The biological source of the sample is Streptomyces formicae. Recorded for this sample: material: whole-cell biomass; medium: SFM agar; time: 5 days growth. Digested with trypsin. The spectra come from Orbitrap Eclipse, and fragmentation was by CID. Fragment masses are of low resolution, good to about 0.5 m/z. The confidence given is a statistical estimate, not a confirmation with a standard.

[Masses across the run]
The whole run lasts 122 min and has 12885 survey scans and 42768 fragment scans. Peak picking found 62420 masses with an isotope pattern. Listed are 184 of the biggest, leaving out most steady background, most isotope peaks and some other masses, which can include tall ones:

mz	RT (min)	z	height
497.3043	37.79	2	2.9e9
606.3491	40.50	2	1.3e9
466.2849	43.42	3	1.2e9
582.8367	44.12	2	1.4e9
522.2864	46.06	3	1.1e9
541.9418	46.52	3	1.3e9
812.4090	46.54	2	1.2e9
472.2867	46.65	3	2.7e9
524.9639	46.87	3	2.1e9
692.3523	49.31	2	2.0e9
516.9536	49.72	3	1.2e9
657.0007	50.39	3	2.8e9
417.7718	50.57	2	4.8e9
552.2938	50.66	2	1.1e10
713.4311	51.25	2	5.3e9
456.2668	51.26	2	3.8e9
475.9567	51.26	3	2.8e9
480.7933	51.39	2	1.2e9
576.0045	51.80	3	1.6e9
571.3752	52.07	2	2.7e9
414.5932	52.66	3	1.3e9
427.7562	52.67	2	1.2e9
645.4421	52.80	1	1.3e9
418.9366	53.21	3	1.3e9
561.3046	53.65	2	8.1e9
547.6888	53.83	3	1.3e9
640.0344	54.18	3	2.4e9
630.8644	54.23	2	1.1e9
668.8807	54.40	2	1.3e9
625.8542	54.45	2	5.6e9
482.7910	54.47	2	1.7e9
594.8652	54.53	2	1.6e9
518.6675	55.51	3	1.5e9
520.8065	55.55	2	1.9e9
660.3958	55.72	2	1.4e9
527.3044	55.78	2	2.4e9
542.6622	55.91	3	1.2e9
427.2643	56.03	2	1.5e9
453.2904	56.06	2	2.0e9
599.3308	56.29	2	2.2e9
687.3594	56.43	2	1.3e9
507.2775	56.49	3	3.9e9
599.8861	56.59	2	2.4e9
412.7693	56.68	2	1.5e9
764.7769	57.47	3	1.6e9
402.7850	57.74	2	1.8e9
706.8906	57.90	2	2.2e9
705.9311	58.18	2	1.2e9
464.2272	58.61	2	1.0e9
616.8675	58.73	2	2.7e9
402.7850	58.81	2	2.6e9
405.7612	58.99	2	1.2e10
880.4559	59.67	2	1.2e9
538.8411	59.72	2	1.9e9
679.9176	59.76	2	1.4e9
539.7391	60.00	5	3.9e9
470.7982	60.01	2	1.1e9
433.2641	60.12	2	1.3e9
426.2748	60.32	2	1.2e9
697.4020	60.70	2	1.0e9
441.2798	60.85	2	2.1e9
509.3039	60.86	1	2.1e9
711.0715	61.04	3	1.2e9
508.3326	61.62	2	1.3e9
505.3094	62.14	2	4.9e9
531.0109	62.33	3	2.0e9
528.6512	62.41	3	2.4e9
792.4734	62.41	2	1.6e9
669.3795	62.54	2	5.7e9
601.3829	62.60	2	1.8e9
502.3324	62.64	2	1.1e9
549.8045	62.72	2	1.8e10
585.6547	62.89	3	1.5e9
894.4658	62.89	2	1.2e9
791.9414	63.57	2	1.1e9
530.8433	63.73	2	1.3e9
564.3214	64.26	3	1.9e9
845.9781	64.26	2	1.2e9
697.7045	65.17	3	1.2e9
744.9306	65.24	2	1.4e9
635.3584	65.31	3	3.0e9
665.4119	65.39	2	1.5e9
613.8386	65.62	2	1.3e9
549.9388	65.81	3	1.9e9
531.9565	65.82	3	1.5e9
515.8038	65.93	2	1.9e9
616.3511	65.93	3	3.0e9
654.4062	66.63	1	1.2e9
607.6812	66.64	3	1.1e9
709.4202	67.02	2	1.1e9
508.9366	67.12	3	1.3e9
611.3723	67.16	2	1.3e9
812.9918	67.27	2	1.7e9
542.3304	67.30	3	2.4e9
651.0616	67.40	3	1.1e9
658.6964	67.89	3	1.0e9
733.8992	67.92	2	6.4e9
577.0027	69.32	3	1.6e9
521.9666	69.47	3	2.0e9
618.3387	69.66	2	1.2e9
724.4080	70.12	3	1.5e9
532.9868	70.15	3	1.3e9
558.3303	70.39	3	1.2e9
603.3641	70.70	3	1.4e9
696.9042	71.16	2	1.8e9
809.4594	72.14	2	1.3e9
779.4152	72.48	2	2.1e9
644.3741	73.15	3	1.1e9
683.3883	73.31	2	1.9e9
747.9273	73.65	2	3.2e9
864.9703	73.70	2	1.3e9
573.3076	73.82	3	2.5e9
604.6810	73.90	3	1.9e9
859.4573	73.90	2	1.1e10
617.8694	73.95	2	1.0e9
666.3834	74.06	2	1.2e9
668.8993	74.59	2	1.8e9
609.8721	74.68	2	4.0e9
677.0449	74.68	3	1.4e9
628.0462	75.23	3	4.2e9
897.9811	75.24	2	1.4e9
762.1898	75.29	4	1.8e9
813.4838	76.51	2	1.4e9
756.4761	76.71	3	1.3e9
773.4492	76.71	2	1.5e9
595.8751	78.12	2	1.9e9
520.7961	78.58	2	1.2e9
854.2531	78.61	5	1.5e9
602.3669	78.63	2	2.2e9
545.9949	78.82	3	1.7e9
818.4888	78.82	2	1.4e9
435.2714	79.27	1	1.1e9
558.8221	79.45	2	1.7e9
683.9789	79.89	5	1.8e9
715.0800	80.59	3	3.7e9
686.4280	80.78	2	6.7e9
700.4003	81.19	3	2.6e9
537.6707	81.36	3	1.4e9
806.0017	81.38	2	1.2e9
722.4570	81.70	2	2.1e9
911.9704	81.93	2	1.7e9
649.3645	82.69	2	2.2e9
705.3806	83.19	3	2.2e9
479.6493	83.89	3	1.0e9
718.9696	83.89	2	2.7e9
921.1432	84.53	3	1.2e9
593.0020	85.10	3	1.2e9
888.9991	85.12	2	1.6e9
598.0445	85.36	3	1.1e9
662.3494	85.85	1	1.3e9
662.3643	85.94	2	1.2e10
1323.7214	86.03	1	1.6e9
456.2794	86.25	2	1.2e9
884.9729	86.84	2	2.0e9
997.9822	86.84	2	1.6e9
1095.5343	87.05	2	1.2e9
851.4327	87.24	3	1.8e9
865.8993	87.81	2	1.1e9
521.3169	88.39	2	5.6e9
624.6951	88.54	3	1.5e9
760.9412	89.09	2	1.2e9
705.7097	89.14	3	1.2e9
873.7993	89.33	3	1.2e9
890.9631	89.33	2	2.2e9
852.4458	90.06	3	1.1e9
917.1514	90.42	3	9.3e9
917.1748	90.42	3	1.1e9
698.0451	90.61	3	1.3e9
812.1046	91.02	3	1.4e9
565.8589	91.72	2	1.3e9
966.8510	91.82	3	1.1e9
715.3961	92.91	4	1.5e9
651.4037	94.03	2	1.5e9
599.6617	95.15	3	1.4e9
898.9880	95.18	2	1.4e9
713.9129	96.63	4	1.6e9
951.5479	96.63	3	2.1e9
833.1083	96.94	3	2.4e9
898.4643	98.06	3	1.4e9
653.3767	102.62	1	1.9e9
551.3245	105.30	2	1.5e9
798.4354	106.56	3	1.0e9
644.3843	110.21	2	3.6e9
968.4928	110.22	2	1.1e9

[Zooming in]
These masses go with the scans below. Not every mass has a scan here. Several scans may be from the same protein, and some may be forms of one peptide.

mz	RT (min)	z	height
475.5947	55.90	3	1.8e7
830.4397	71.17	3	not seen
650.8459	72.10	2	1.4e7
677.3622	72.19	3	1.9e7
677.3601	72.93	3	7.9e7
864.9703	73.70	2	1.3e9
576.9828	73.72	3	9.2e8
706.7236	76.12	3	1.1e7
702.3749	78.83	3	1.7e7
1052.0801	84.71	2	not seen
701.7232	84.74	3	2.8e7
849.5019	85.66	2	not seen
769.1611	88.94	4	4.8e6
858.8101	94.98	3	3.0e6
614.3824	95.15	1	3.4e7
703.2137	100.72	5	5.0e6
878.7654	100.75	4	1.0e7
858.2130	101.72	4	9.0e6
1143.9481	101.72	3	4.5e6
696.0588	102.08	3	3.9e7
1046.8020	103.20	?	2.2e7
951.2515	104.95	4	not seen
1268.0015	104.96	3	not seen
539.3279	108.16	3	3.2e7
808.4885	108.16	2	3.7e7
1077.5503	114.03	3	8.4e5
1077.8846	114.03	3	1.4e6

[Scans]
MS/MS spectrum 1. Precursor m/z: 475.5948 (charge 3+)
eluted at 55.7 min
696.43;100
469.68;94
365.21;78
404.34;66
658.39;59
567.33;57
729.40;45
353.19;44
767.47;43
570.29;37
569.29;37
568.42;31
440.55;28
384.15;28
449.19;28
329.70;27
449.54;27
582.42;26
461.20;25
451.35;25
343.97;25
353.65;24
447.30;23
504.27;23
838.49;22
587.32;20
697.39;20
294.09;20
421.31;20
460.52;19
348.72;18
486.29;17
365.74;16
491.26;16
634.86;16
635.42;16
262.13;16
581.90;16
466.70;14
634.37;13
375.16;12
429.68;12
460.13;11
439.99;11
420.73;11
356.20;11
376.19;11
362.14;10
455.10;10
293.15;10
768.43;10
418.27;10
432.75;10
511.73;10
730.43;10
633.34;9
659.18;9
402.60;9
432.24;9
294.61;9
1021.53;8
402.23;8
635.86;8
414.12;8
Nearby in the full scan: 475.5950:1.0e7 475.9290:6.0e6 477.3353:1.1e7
Matched peaks: 262.13 y3 | 365.21 y7 2+ | 404.34 b1 | 429.68 y8 2+ | 460.13 y5 | 469.68 parent-H2O 3+ | 567.33 b2 | 582.42 b7 2+ | 696.43 b3 | 697.39 b3 13C | 729.40 y7 | 730.43 y7 13C | 1021.53 y9
Call: (tmtpro)-VYERLTPGDA
How sure: very likely
Source protein: Transcriptional regulator, TetR family (KY5_1568c, A0A291Q509)

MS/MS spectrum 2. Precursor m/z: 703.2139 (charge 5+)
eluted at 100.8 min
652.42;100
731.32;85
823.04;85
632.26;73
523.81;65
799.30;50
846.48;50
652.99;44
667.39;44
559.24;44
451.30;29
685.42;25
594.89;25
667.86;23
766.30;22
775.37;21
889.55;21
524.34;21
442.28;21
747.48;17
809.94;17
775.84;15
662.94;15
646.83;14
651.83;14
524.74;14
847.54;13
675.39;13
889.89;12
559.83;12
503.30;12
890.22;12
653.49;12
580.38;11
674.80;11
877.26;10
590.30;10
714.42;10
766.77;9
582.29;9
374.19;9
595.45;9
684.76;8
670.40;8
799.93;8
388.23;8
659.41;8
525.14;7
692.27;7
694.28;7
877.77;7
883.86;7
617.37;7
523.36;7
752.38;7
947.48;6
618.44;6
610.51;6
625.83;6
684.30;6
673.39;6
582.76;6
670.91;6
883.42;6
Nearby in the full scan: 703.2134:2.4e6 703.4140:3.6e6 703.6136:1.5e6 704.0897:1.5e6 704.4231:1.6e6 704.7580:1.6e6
Matched peaks: 451.30 y1 | 523.81 y3 2+ | 594.89 y5 2+ | 652.42 y6 2+ | 731.32 b10 2+ | 747.48 b4 | 846.48 b5 | 847.54 b5 13C | 947.48 b11 2+
Call: (tmtpro)-LTVEVPFEELK(tmtpro)DSLDAAYK(tmtpro)K(tmtpro)
How sure: near certain
Source protein: Trigger factor (tig, A0A291Q7S0)

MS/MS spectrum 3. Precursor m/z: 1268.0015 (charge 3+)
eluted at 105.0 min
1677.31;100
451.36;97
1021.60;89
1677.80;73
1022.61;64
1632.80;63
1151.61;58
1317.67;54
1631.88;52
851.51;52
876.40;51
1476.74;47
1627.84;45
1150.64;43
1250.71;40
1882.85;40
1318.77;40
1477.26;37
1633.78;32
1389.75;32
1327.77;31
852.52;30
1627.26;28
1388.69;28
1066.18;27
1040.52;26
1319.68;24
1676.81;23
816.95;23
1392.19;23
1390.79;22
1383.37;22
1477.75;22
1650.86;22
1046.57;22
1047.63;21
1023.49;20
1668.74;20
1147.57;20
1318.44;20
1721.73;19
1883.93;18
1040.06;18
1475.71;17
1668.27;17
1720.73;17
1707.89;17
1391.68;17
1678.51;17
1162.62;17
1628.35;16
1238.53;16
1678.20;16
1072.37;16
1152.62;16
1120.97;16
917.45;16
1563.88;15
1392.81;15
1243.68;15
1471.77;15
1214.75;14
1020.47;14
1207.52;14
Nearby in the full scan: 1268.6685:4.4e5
Matched peaks: 451.36 y1 | 851.51 y5 | 852.52 y5 13C | 917.45 b6 | 1021.60 y7 | 1022.61 y7 13C | 1046.57 b7 | 1120.97 b20 2+ | 1150.64 y8 | 1207.52 y21 2+ | 1317.67 b10 | 1388.69 b11 | 1475.71 b12 | 1476.74 b27 2+ | 1627.26 b30 2+ | 1631.88 b14 | 1676.81 b31 2+
Call: (tmtpro)-VDGEVLEDGVASGVSYTIGSGELLEGIDDAVK(tmtpro)
How sure: very likely
Source protein: Trigger factor (tig, A0A291Q7S0)

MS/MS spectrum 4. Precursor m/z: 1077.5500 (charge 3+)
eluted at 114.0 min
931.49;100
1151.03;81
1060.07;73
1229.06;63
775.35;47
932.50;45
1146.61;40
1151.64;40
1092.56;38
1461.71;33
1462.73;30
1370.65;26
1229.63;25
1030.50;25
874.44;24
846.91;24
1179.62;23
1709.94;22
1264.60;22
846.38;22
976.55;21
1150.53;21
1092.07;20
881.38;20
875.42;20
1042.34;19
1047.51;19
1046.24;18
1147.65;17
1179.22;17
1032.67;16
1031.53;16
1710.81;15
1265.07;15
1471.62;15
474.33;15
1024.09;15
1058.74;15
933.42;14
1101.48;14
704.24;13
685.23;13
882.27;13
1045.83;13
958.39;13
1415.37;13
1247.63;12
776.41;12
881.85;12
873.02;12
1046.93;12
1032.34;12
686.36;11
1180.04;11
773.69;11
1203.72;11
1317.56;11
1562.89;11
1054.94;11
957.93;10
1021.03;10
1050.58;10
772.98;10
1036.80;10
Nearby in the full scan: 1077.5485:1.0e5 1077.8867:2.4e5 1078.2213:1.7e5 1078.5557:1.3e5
Matched peaks: 474.33 y4 | 704.24 y6 | 775.35 y7 | 776.41 y7 13C | 846.38 b5-NH3 | 874.44 y8 | 931.49 y9 | 932.50 y9 13C | 976.55 b6 | 1030.50 y10 | 1031.53 y10 13C | 1047.51 b7 | 1092.56 y21 2+ | 1101.48 y11 or b18 2+ | 1146.61 b8 | 1147.65 b8 13C | 1151.03 b19 2+ | 1179.22 b20 2+ | 1229.06 b21 2+ | 1229.63 b9-H2O | 1247.63 b9 | 1264.60 b22 2+ | 1317.56 y13 | 1461.71 b11 | 1462.73 b11 13C | 1562.89 b12 | 1709.94 b13 | 1710.81 b13 13C
Call: (tmtpro)-TIDNDIAVTDVTFGFDTAVGVATEALDR
How sure: near certain
Source protein: ATP-dependent 6-phosphofructokinase (pfkA, A0A291Q1J8)

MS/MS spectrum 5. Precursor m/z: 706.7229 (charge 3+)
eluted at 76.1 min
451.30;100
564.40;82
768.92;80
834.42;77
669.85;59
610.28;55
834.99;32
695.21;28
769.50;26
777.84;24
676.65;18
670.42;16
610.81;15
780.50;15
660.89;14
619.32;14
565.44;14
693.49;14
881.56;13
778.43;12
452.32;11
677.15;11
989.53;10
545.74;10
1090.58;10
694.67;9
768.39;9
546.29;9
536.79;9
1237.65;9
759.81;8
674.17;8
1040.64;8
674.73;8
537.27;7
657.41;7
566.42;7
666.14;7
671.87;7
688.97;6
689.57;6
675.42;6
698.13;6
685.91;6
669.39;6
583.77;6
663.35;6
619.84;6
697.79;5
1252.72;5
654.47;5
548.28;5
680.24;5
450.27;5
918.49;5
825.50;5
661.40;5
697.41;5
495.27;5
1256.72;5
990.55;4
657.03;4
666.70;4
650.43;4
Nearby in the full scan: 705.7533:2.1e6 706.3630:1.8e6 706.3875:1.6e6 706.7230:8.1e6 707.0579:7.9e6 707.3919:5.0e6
Matched peaks: 451.30 y1 | 452.32 y1 13C | 495.27 b8 2+ | 536.79 b9-H2O 2+ | 545.74 b9 2+ | 564.40 y2 | 610.28 b10-H2O 2+ | 619.32 b10 2+ | 657.41 b4-H2O | 660.89 b11-H2O 2+ | 669.85 b11 2+ | 693.49 y3 | 768.92 b13-H2O 2+ | 777.84 b13 2+ | 780.50 y4 | 825.50 b14-H2O 2+ | 834.42 b14 2+ | 881.56 y5 | 918.49 b7 | 989.53 b8 | 990.55 b8 13C | 1090.58 b9 | 1237.65 b10
Call: (tmtpro)-GLEAGGEATFTSELK(tmtpro)
How sure: near certain
Source protein: Trigger factor (tig, A0A291Q7S0)

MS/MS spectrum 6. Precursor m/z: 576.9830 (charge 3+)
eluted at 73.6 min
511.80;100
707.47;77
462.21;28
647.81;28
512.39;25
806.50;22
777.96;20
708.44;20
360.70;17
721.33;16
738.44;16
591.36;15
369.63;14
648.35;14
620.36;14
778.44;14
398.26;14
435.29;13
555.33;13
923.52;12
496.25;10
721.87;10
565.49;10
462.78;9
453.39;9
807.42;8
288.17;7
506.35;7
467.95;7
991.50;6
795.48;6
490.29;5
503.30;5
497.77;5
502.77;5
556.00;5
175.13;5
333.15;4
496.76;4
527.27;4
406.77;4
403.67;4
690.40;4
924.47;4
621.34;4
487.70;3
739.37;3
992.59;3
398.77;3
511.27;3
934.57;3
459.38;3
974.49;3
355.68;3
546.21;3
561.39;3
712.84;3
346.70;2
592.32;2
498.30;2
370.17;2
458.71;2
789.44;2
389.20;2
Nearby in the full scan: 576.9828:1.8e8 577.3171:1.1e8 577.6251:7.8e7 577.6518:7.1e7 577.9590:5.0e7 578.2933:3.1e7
Matched peaks: 175.13 y1 | 288.17 y2 | 398.26 b5 2+ | 403.67 y7 2+ | 435.29 y3 | 453.39 b6-H2O 2+ | 462.21 b6 2+ or a2 | 467.95 y8 2+ | 490.29 b2 | 496.25 y9 2+ | 502.77 b7-H2O 2+ | 506.35 y4 | 511.80 b7 2+ | 555.33 b8 2+ | 591.36 b3 | 592.32 b3 13C | 620.36 y5 | 621.34 y5 13C | 647.81 b10 2+ | 690.40 y6-NH3 | 707.47 y6 | 708.44 y6 13C | 721.87 b11 2+ | 738.44 b4 | 739.37 b4 13C | 777.96 b12 2+ | 795.48 b5 | 806.50 y7 | 807.42 y7 13C | 923.52 b6 | 924.47 b6 13C | 934.57 y8 | 974.49 y9-NH3 | 991.50 y9 | 992.59 y9 13C
Call: (tmtpro)-GQTFGQVSNAFIR
How sure: near certain
Source protein: Tellurium resistance protein TerD (KY5_2443c, A0A291Q6W0)

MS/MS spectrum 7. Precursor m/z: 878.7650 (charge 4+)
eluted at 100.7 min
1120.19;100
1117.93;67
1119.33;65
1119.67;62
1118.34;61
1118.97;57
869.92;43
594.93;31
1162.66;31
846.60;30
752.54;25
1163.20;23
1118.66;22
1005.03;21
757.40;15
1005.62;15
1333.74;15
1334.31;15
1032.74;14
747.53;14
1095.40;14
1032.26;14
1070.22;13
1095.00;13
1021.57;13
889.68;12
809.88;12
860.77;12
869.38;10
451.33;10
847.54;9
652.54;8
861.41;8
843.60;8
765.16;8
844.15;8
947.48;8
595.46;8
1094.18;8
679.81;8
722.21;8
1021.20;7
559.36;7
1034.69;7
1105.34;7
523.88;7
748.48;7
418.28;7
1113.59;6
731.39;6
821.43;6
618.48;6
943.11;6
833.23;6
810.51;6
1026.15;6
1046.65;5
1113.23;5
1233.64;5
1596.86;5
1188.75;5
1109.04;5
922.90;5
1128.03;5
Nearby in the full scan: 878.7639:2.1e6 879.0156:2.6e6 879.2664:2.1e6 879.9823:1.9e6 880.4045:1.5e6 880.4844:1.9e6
Same neutral mass as scan 2, in a different charge state and at about the same time. The peaks in common include that scan's b4, b5, b10 2+, b11 2+, y1, y3 2+, y5 2+ and y6 2+.
Matched peaks: 418.28 b1 | 451.33 y1 | 523.88 y3 2+ | 559.36 y4 2+ | 594.93 y5 2+ | 618.48 b3 | 652.54 y6 2+ | 731.39 b10 2+ | 747.53 b4 | 748.48 b4 13C | 752.54 y8 2+ | 765.16 y12 3+ | 846.60 b5 | 847.54 b5 13C | 889.68 y15 3+ | 922.90 y16 3+ | 947.48 b11 2+ | 1005.03 b12 2+ | 1021.57 b19 3+ | 1026.15 y10 2+ | 1032.74 y19 3+ | 1046.65 y3 | 1105.34 b14 2+ | 1117.93 y4 | 1162.66 b15 2+ | 1188.75 y5 | 1233.64 b17 2+ | 1333.74 y15 2+
Call: (tmtpro)-LTVEVPFEELK(tmtpro)DSLDAAYK(tmtpro)K(tmtpro)
How sure: near certain
Source protein: Trigger factor (tig, A0A291Q7S0)

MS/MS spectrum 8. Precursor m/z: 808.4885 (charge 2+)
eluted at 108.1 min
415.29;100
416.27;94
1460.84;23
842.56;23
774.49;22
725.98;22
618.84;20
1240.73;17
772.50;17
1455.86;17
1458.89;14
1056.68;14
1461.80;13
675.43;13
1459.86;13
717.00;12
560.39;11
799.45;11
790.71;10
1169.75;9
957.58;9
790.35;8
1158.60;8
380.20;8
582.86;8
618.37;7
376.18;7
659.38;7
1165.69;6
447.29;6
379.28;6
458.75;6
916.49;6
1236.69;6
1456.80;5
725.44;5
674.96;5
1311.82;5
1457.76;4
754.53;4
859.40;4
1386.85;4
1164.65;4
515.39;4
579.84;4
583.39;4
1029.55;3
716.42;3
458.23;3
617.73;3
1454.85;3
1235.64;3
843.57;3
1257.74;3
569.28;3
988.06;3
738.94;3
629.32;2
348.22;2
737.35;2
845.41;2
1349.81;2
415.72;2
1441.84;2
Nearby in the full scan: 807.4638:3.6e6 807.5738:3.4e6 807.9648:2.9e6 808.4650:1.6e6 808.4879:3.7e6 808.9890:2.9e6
Matched peaks: 348.22 a1 | 376.18 b1 | 447.29 b2 | 458.23 y4 | 560.39 b3 | 569.28 y5-H2O | 659.38 b4 | 754.53 y7-NH3 | 774.49 b5 | 799.45 parent-H2O 2+ | 842.56 y8 | 843.57 y8 13C | 845.41 b6 | 916.49 b7 | 957.58 y9 | 1029.55 b8 | 1056.68 y10 | 1158.60 b9 | 1169.75 y11 | 1240.73 y12 | 1257.74 b10 | 1441.84 b12
Call: (tmtpro)-AALVDAAIEVLAR
How sure: near certain
Source protein: Transcriptional regulator, TetR family (KY5_1568c, A0A291Q509)

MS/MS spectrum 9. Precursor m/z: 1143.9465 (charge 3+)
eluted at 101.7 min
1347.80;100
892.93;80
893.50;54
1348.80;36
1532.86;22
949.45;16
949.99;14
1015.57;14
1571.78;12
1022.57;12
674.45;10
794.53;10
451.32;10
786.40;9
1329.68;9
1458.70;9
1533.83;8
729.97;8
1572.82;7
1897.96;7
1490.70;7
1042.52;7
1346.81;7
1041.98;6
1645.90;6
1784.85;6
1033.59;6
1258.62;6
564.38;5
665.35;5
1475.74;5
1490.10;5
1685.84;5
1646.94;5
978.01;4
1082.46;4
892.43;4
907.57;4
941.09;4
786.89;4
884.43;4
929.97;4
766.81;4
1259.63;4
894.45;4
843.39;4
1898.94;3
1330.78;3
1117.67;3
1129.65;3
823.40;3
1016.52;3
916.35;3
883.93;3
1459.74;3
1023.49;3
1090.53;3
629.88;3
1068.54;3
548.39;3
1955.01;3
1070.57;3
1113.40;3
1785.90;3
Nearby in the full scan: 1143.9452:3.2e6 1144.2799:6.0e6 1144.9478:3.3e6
Matched peaks: 451.32 y1 | 564.38 y2 | 674.45 y9 2+ | 729.97 b10 2+ | 786.40 b11 2+ | 794.53 y4 | 823.40 y12 2+ | 843.39 b12 2+ | 883.93 b13-H2O 2+ | 892.93 b13 2+ | 907.57 y5 | 916.35 b5 | 929.97 y14 2+ | 949.45 b14 2+ | 1015.57 b6 | 1016.52 b6 13C | 1022.57 y6 | 1023.49 y6 13C | 1090.53 b17 2+ | 1129.65 b7 | 1258.62 b8 | 1259.63 b8 13C | 1329.68 b9 | 1347.80 y9 | 1348.80 y9 13C | 1458.70 b10 | 1459.74 b10 13C | 1475.74 y10 | 1532.86 y11 | 1533.83 y11 13C | 1571.78 b11 | 1572.82 b11 13C | 1645.90 y12 | 1646.94 y12 13C | 1685.84 b12 | 1784.85 b13 | 1785.90 b13 13C | 1897.96 b14 | 1898.94 b14 13C | 1955.01 b15
Call: (tmtpro)-FYTEAVNEAELNVLGQPEVDITELK(tmtpro)
How sure: near certain
Source protein: Trigger factor (tig, A0A291Q7S0)

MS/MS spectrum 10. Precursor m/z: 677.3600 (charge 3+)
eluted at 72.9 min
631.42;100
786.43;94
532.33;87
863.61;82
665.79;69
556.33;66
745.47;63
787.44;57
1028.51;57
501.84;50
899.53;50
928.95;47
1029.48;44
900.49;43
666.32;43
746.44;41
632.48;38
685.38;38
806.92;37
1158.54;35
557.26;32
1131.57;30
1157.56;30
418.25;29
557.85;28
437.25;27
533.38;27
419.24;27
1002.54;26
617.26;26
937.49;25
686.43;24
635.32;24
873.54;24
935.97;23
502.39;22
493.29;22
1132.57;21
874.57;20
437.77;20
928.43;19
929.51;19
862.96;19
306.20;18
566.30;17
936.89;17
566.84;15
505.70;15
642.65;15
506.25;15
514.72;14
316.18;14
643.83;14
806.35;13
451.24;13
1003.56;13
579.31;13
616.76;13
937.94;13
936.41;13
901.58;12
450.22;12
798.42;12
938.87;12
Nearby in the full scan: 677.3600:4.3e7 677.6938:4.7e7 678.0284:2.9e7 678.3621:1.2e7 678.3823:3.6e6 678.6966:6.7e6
Matched peaks: 306.20 y2 | 418.25 b1 | 419.24 y3 | 450.22 y7 2+ | 514.72 y8 2+ | 532.33 b2 | 533.38 b2 13C | 556.33 y4 | 557.26 y4 13C | 566.30 b7 2+ | 579.31 y9 2+ | 631.42 b3 | 632.48 b3 13C | 685.38 y5 | 745.47 b4 | 786.43 y6 | 787.44 y6 13C | 806.35 b11 2+ | 862.96 b12 2+ | 873.54 b5 | 899.53 y7 | 928.95 b13 2+ | 1002.54 b6 | 1003.56 b6 13C | 1028.51 y8 | 1029.48 y8 13C | 1131.57 b7 | 1132.57 b7 13C | 1157.56 y9
Call: (tmtpro)-LNVNQEELTEHLMR
How sure: near certain
Source protein: Trigger factor (tig, A0A291Q7S0)

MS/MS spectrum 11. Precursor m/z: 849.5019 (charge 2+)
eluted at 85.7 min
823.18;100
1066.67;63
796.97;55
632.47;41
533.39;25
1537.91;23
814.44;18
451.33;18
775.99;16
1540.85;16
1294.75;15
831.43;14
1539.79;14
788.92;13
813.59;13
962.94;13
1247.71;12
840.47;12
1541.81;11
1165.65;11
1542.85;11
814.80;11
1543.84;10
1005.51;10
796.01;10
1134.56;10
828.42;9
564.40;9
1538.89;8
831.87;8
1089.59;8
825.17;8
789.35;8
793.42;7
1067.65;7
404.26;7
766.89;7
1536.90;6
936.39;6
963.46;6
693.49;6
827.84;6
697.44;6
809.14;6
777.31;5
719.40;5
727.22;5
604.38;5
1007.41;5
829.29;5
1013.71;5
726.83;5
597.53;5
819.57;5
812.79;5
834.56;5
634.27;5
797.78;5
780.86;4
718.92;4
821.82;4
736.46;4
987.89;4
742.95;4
Matched peaks: 404.26 b1 | 451.33 y1 | 533.39 b2 | 564.40 y2 | 604.38 a3 | 632.47 b3 | 693.49 y3 | 840.47 parent-H2O 2+ | 1005.51 b6 | 1066.67 y6 | 1067.65 y6 13C | 1134.56 b7 | 1165.65 y7 | 1247.71 b8 | 1294.75 y8
Call: (tmtpro)-VEVPFEELK(tmtpro)
How sure: near certain
Source protein: Trigger factor (tig, A0A291Q7S0)

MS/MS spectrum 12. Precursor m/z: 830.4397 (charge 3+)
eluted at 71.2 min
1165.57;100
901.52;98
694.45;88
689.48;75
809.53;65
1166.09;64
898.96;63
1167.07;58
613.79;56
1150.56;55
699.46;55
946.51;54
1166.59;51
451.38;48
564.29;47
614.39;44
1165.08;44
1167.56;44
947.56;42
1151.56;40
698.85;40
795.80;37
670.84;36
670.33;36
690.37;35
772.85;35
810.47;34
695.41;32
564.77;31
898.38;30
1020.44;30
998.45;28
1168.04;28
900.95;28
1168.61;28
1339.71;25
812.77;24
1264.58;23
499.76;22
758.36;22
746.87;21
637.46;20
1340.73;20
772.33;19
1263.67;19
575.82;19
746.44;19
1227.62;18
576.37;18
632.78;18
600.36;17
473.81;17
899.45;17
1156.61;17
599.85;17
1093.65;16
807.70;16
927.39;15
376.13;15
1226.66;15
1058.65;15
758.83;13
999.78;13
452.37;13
Matched peaks: 451.38 y1 | 452.37 y1 13C | 473.81 y5 2+ | 499.76 b7 2+ | 564.29 b8 2+ | 575.82 y7 2+ | 613.79 b9 2+ | 632.78 y8 2+ | 637.46 y2 | 670.84 b10 2+ | 689.48 b4 | 690.37 b4 13C | 694.45 y3 | 695.41 y3 13C | 698.85 b11 2+ | 746.87 y10 2+ | 772.85 b12 2+ | 809.53 y4 | 810.47 y4 13C | 898.38 b14 2+ | 900.95 y13 2+ | 927.39 b15 2+ | 946.51 y5 | 947.56 y5 13C | 998.45 b7 | 1020.44 b16 2+ | 1093.65 y6 | 1150.56 y7 | 1151.56 y7 13C | 1226.66 b9 | 1263.67 y8 | 1339.71 b10 | 1340.73 b10 13C
Call: (tmtpro)-AVVDHGDEVIGFHDGWK(tmtpro)
How sure: near certain
Source protein: ATP-dependent 6-phosphofructokinase (pfkA, A0A291Q1J8)

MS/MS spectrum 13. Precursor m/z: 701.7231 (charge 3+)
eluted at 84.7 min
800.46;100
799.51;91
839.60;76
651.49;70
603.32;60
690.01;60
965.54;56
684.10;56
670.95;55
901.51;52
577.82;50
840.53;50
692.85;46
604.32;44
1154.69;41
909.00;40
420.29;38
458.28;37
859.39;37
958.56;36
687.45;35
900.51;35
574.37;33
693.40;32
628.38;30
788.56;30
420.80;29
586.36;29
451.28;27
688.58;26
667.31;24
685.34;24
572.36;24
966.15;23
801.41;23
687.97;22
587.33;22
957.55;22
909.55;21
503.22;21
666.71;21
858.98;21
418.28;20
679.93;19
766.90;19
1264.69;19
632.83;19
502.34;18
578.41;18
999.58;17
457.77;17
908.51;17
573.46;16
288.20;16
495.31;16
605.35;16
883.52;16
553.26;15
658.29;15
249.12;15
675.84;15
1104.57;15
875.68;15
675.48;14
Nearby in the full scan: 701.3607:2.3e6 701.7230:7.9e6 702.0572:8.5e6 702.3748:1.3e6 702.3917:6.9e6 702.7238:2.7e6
Matched peaks: 288.20 y2 | 418.28 b1 | 420.29 y8 2+ | 458.28 y4 | 553.26 b9 2+ | 572.36 y5 | 574.37 b3 | 586.36 y11 2+ | 632.83 b10 2+ | 658.29 y13 2+ | 667.31 y6-H2O | 687.45 b4 | 766.90 b13 2+ | 788.56 b5 | 839.60 y8 | 840.53 y8 13C | 859.39 b15 2+ | 875.68 b6 | 908.51 b16 2+ | 999.58 y9 | 1104.57 b9 | 1264.69 b10
Call: (tmtpro)-IGVLTSGGDC(cam)PGLNAVIR
How sure: near certain
Source protein: ATP-dependent 6-phosphofructokinase (pfkA, A0A291Q1J8)

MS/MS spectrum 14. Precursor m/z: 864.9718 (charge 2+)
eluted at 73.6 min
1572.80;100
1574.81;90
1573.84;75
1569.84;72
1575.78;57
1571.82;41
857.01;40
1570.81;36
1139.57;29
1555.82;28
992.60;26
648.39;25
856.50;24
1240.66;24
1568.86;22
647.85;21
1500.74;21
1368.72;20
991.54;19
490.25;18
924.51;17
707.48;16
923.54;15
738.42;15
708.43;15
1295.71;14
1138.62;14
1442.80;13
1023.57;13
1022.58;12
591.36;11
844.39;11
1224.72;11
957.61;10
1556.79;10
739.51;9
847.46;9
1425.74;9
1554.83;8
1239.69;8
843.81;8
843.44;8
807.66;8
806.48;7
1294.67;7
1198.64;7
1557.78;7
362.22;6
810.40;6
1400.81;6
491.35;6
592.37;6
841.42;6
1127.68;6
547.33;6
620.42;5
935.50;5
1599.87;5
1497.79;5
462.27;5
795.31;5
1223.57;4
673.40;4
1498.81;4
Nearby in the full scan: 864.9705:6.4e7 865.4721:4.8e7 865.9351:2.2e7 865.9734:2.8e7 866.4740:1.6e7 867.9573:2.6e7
The same neutral mass as scan 6, in a different charge state and at about the same time. Shared peaks include that scan's b2, b3, b4, b5, b6, y6, y7 and y9.
Matched peaks: 362.22 b1 | 462.27 a2 | 490.25 b2 | 491.35 b2 13C | 591.36 b3 | 707.48 y6 | 738.42 b4 | 739.51 b4 13C | 795.31 b5 | 806.48 y7 | 923.54 b6 | 991.54 y9 | 1022.58 b7 | 1138.62 y10 | 1223.57 b9 | 1239.69 y11 | 1294.67 b10 | 1554.83 b12
Call: (tmtpro)-GQTFGQVSNAFIR
How sure: very likely
Source protein: Tellurium resistance protein TerD (KY5_2443c, A0A291Q6W0)

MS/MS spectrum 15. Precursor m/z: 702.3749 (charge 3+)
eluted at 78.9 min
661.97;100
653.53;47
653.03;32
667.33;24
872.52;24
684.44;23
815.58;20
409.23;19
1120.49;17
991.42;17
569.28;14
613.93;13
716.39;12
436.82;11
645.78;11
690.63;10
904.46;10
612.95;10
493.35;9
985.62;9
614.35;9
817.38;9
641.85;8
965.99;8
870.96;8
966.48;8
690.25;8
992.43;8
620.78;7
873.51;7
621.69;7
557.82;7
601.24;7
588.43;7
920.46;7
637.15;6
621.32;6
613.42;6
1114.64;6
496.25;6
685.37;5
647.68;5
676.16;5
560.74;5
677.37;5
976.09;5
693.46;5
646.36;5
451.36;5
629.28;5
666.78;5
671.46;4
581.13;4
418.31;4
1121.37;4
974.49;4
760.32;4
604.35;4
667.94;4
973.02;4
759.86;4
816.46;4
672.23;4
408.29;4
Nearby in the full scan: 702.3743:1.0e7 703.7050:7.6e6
Matched peaks: 409.23 y3 | 418.31 b1 | 436.82 b7 2+ | 493.35 b8 2+ | 496.25 y8 2+ | 560.74 y9 2+ | 569.28 y4 | 588.43 b3 | 645.78 y11 2+ | 684.44 b5-H2O | 685.37 b5-H2O 13C | 716.39 y5 | 815.58 b6 | 816.46 b6 13C | 817.38 y6 | 872.52 b7 | 873.51 b7 13C | 904.46 y7 | 965.99 b16 2+ | 985.62 b8 | 991.42 y8 | 992.43 y8 13C | 1114.64 b9 | 1120.49 y9 | 1121.37 y9 13C
Call: (tmtpro)-IGIGGIGIESSTFC(cam)PHR
How sure: near certain
Source protein: MlrC (KY5_0959c, A0A291Q3A4)

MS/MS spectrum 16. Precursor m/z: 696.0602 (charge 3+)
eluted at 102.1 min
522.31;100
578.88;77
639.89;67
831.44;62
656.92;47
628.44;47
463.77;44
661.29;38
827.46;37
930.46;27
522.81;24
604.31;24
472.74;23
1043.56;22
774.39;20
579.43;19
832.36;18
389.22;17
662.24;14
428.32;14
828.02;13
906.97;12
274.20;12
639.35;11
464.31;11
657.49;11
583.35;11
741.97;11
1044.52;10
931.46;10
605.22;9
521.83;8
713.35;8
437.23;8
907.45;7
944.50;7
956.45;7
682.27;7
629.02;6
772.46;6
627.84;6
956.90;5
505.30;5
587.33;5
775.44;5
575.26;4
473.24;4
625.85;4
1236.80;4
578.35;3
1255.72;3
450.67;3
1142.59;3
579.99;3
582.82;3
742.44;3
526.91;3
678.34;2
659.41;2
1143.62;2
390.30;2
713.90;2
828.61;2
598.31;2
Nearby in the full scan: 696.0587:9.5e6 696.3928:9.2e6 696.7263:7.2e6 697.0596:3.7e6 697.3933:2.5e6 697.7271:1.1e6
Matched peaks: -
Call: no confident match

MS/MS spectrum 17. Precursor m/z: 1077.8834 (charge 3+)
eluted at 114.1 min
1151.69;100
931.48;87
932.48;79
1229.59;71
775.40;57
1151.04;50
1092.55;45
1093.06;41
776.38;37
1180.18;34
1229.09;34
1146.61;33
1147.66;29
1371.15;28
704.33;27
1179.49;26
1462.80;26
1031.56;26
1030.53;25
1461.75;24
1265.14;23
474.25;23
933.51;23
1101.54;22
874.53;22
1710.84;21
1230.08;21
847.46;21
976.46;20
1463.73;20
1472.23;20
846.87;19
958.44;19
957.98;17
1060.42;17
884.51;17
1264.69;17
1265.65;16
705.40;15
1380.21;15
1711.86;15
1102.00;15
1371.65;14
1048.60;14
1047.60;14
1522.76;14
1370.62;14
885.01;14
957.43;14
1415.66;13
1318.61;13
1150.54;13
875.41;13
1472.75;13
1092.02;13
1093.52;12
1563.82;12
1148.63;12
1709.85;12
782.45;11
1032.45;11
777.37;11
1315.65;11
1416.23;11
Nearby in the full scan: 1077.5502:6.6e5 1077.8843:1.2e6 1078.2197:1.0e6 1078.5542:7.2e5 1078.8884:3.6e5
Matched peaks: 474.25 y4 | 704.33 y6 | 705.40 y6 13C | 775.40 y7 | 776.38 y7 13C | 874.53 y8 | 875.41 y8 13C | 884.51 b14 2+ | 931.48 y9 | 958.44 b15 2+ | 1030.53 y10 | 1031.56 b7-NH3 | 1032.45 b7-NH3 13C | 1048.60 b7 | 1092.55 y21 2+ | 1101.54 y11 | 1102.00 b18 2+ | 1151.04 b19 2+ | 1179.49 b20 2+ | 1229.59 b21 2+ | 1265.14 b22 2+ | 1315.65 b23 2+ | 1415.66 b25 2+ | 1462.80 b11 | 1463.73 b11 13C | 1472.23 b26 2+ | 1563.82 b12 | 1710.84 b13 | 1711.86 b13 13C
Call: (tmtpro)-TIDN(deam)DIAVTDVTFGFDTAVGVATEALDR
How sure: toss-up
Source protein: ATP-dependent 6-phosphofructokinase (pfkA, A0A291Q1J8), if the peptide is right

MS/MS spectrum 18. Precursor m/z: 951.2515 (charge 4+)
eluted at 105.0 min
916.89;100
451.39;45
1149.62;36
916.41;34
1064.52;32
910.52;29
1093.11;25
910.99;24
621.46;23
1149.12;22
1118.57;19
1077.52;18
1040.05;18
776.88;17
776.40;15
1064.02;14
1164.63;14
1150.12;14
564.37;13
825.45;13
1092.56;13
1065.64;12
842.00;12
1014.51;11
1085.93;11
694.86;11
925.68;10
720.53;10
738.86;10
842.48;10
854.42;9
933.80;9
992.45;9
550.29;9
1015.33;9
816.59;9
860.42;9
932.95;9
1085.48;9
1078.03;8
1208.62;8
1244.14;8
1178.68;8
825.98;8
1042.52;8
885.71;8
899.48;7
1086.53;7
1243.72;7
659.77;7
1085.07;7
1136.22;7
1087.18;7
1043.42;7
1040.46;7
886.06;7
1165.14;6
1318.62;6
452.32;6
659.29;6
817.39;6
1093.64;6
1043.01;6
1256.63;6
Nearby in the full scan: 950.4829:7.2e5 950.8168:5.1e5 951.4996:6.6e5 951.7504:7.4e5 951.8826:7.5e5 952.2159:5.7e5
Matched peaks: 451.39 y1 | 452.32 y1 13C | 550.29 y2 | 621.46 y3 | 776.40 a5 | 825.45 y13 2+ | 899.48 b6-H2O | 910.52 y15 2+ | 992.45 b17 2+ | 1042.52 y17 2+ | 1085.93 y18 2+ | 1149.12 b21 2+
Call: (tmtpro)-VDGEVLEDGVASGVSYTIGSGELLEGIDDAVK(tmtpro)
How sure: very likely
Source protein: Trigger factor (tig, A0A291Q7S0)

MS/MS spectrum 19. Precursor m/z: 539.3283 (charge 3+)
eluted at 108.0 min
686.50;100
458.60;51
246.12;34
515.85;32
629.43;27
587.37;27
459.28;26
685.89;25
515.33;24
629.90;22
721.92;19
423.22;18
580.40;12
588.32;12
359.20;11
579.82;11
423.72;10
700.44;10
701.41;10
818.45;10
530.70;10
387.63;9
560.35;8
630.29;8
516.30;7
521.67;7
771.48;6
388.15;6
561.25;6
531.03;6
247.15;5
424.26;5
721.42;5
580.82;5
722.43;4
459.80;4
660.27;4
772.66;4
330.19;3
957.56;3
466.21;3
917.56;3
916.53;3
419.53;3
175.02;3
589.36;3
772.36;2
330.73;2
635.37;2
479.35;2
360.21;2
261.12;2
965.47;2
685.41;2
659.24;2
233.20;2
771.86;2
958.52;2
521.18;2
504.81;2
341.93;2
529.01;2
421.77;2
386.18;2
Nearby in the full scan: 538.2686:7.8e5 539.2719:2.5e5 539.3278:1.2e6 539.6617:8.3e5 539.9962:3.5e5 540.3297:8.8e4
Same neutral mass as scan 8, at another charge and at about the same time. Shared peaks include that scan's b3, b7 and y9.
Matched peaks: 175.02 y1 | 246.12 y2 | 359.20 y3 | 360.21 y3 13C | 423.22 b6 2+ | 458.60 b7 2+ | 479.35 y9 2+ | 515.33 b8 2+ | 560.35 b3 | 579.82 b9 2+ | 587.37 y5 | 588.32 y5 13C | 629.43 b10 2+ | 685.89 b11 2+ | 700.44 y6 | 721.92 b12 2+ | 771.48 y7 | 916.53 b7 | 957.56 y9 | 958.52 y9 13C
Call: (tmtpro)-AALVDAAIEVLAR
How sure: near certain
Source protein: Transcriptional regulator, TetR family (KY5_1568c, A0A291Q509)

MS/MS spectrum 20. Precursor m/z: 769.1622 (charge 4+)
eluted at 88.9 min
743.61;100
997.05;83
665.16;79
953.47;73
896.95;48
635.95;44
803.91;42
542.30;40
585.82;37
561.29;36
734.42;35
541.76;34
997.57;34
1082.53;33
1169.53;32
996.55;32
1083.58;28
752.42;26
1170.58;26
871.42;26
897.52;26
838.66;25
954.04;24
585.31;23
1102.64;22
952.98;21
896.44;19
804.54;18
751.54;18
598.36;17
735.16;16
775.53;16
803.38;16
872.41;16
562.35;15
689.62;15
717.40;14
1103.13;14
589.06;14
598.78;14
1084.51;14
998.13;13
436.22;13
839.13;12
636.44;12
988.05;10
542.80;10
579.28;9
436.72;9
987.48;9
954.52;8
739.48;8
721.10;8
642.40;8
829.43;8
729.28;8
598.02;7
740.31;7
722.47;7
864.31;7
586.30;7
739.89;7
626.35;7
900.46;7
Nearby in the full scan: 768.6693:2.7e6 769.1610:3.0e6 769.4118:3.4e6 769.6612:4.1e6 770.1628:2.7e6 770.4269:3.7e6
Matched peaks: 436.22 y9 2+ | 541.76 y11 2+ | 561.29 y5 | 562.35 y5 13C | 585.31 y12 2+ | 717.40 y7 | 735.16 y14 2+ | 739.48 b12 2+ | 803.91 b14 2+ | 871.42 y9 | 872.41 y9 13C | 896.95 b15 2+ | 953.47 b16 2+ | 987.48 b17-H2O 2+ | 996.55 b17 2+ | 1082.53 y11 | 1083.58 y11 13C | 1169.53 y12 | 1170.58 y12 13C
Call: (tmtpro)-IVGDVHPGVAEVAGWISPNPGGVGPMTR
How sure: very likely
Source protein: Bifunctional protein FolD (folD, A0A291QER5)

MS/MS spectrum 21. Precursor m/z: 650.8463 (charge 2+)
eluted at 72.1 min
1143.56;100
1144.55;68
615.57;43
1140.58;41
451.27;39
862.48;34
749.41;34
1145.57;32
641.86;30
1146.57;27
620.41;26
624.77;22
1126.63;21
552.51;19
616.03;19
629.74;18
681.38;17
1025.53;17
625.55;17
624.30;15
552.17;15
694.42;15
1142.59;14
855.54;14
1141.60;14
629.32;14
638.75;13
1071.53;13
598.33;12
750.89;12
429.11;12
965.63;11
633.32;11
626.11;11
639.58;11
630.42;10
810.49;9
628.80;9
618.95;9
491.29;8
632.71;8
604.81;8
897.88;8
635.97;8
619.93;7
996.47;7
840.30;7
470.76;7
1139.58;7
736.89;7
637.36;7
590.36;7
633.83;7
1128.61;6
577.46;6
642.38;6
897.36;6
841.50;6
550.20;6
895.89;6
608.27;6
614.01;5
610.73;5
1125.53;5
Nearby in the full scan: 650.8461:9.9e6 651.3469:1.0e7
Matched peaks: 491.29 b1 | 620.41 b2 | 641.86 parent-H2O 2+ | 681.38 y5 | 749.41 b3 | 810.49 y6 | 862.48 b4 | 1025.53 b5 | 1126.63 b6
Call: (tmtpro)-WEELYTR
How sure: near certain
Source protein: Glycosyltransferase (KY5_3146, A0A291Q9Q5)

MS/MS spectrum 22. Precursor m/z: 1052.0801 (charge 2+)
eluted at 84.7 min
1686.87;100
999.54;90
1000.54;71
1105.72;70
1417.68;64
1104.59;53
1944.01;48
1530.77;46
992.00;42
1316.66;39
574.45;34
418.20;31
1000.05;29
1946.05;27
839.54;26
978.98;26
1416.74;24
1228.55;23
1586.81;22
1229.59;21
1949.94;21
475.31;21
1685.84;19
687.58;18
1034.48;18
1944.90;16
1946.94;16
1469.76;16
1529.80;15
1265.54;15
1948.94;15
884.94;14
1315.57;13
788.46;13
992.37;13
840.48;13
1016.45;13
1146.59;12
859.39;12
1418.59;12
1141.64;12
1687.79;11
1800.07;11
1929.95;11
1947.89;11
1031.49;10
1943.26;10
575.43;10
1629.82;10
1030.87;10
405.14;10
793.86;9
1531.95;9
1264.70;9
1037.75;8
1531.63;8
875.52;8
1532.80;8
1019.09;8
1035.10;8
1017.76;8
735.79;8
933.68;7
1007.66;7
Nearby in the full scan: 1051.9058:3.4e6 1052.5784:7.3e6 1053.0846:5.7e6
Same neutral mass as scan 13, at another charge and at about the same time. Shared peaks include that scan's b3, b4, b5, b6, b9, b10, y8 and y9.
Matched peaks: 418.20 b1 | 475.31 b2 | 574.45 b3 | 575.43 b3 13C | 687.58 b4 | 788.46 b5 | 839.54 y8 | 840.48 y8 13C | 875.52 b6 | 999.54 y9 | 1104.59 b9 | 1228.55 y12 | 1229.59 y12 13C | 1264.70 b10 | 1315.57 y13 | 1416.74 y14 | 1529.80 y15 | 1685.84 y17
Call: (tmtpro)-IGVLTSGGDC(cam)PGLNAVIR
How sure: near certain
Source protein: ATP-dependent 6-phosphofructokinase (pfkA, A0A291Q1J8)

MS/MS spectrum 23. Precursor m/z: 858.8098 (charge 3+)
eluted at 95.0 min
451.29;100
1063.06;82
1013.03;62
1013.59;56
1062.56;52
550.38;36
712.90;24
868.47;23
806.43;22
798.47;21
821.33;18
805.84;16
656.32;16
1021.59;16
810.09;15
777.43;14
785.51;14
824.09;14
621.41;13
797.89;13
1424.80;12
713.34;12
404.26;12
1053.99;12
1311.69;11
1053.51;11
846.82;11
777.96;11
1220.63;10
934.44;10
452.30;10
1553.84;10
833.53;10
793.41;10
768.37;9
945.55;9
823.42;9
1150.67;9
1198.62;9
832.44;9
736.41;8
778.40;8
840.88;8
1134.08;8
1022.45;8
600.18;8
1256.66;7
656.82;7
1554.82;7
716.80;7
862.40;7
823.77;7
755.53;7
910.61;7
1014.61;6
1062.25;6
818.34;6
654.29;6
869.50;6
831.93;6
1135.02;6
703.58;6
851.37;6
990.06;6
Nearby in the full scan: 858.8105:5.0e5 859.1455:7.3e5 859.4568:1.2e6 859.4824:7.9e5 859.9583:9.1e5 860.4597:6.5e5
Relative to scan 18, the neutral mass is about 1227.57 Da lighter. Shared peaks include that scan's y1, y2, y3 and y15 2+.
Matched peaks: 404.26 b1 | 451.29 y1 | 452.30 y1 13C | 550.38 y2 | 621.41 y3 | 654.29 b3 | 656.32 b10 2+ | 712.90 b11 2+ | 736.41 y4 | 755.53 b4 | 768.37 b12-H2O 2+ | 777.43 b12 2+ | 806.43 b13 2+ | 833.53 y5-H2O | 851.37 y5 | 862.40 b14 2+ | 868.47 b5 | 869.50 b5 13C | 910.61 y15 2+ | 1013.03 b17 2+ | 1021.59 y7 | 1022.45 y7 13C | 1053.51 b18-H2O 2+ | 1062.56 b18 2+ | 1150.67 y8 | 1198.62 b9 | 1311.69 b10 | 1424.80 b11 | 1553.84 b12 | 1554.82 b12 13C
Call: (tmtpro)-VSYTIGSGELLEGIDDAVK(tmtpro)
How sure: near certain
Source protein: Trigger factor (tig, A0A291Q7S0)

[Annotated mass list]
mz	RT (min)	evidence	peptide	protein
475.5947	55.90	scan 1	(tmtpro)-VYERLTPGDA	Transcriptional regulator, TetR family (A0A291Q509)
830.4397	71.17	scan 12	(tmtpro)-AVVDHGDEVIGFHDGWK(tmtpro)	pfkA
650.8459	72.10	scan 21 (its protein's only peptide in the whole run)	(tmtpro)-WEELYTR	Glycosyltransferase (A0A291Q9Q5) (rests on one peptide)
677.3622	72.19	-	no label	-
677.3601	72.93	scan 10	(tmtpro)-LNVNQEELTEHLMR	tig
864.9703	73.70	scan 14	(tmtpro)-GQTFGQVSNAFIR	Tellurium resistance protein TerD (A0A291Q6W0)
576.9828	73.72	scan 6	(tmtpro)-GQTFGQVSNAFIR	Tellurium resistance protein TerD (A0A291Q6W0)
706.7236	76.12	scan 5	(tmtpro)-GLEAGGEATFTSELK(tmtpro)	tig
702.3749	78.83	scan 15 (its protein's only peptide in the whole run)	(tmtpro)-IGIGGIGIESSTFC(cam)PHR	MlrC (A0A291Q3A4) (rests on one peptide)
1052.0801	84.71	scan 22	(tmtpro)-IGVLTSGGDC(cam)PGLNAVIR	pfkA
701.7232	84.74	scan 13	(tmtpro)-IGVLTSGGDC(cam)PGLNAVIR	pfkA
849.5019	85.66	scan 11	(tmtpro)-VEVPFEELK(tmtpro)	tig
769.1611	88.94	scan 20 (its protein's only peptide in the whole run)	(tmtpro)-IVGDVHPGVAEVAGWISPNPGGVGPMTR	folD (rests on one peptide)
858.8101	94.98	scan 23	(tmtpro)-VSYTIGSGELLEGIDDAVK(tmtpro)	tig
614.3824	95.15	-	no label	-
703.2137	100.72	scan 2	(tmtpro)-LTVEVPFEELK(tmtpro)DSLDAAYK(tmtpro)K(tmtpro)	tig
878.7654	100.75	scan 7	(tmtpro)-LTVEVPFEELK(tmtpro)DSLDAAYK(tmtpro)K(tmtpro)	tig
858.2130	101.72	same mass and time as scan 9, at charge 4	(tmtpro)-FYTEAVNEAELNVLGQPEVDITELK(tmtpro)	tig
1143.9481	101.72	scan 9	(tmtpro)-FYTEAVNEAELNVLGQPEVDITELK(tmtpro)	tig
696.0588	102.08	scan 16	no label	-
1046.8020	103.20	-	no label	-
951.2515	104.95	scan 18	(tmtpro)-VDGEVLEDGVASGVSYTIGSGELLEGIDDAVK(tmtpro)	tig
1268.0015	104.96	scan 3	(tmtpro)-VDGEVLEDGVASGVSYTIGSGELLEGIDDAVK(tmtpro)	tig
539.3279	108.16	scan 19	(tmtpro)-AALVDAAIEVLAR	Transcriptional regulator, TetR family (A0A291Q509)
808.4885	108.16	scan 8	(tmtpro)-AALVDAAIEVLAR	Transcriptional regulator, TetR family (A0A291Q509)
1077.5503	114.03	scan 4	(tmtpro)-TIDNDIAVTDVTFGFDTAVGVATEALDR	pfkA
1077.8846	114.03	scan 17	(tmtpro)-TIDN(deam)DIAVTDVTFGFDTAVGVATEALDR (only a guess)	pfkA, if the peptide is right

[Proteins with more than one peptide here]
- Scans 1, 8 and 19: 2 peptides of Transcriptional regulator, TetR family (KY5_1568c, A0A291Q509). These scans cover residues 10-22 and 62-71 of its 192 residues.
- Scans 2, 3, 5, 7, 9, 10, 11, 18 and 23: 7 peptides of Trigger factor (tig, A0A291Q7S0). These scans cover residues 15-34, 75-99, 173-219 and 367-380 of its 462 residues.
- Scans 4, 12, 13 and 22: 3 peptides of ATP-dependent 6-phosphofructokinase (pfkA, A0A291Q1J8). These scans cover residues 3-20, 26-42 and 125-152 of its 341 residues. Scan 17 may belong here too.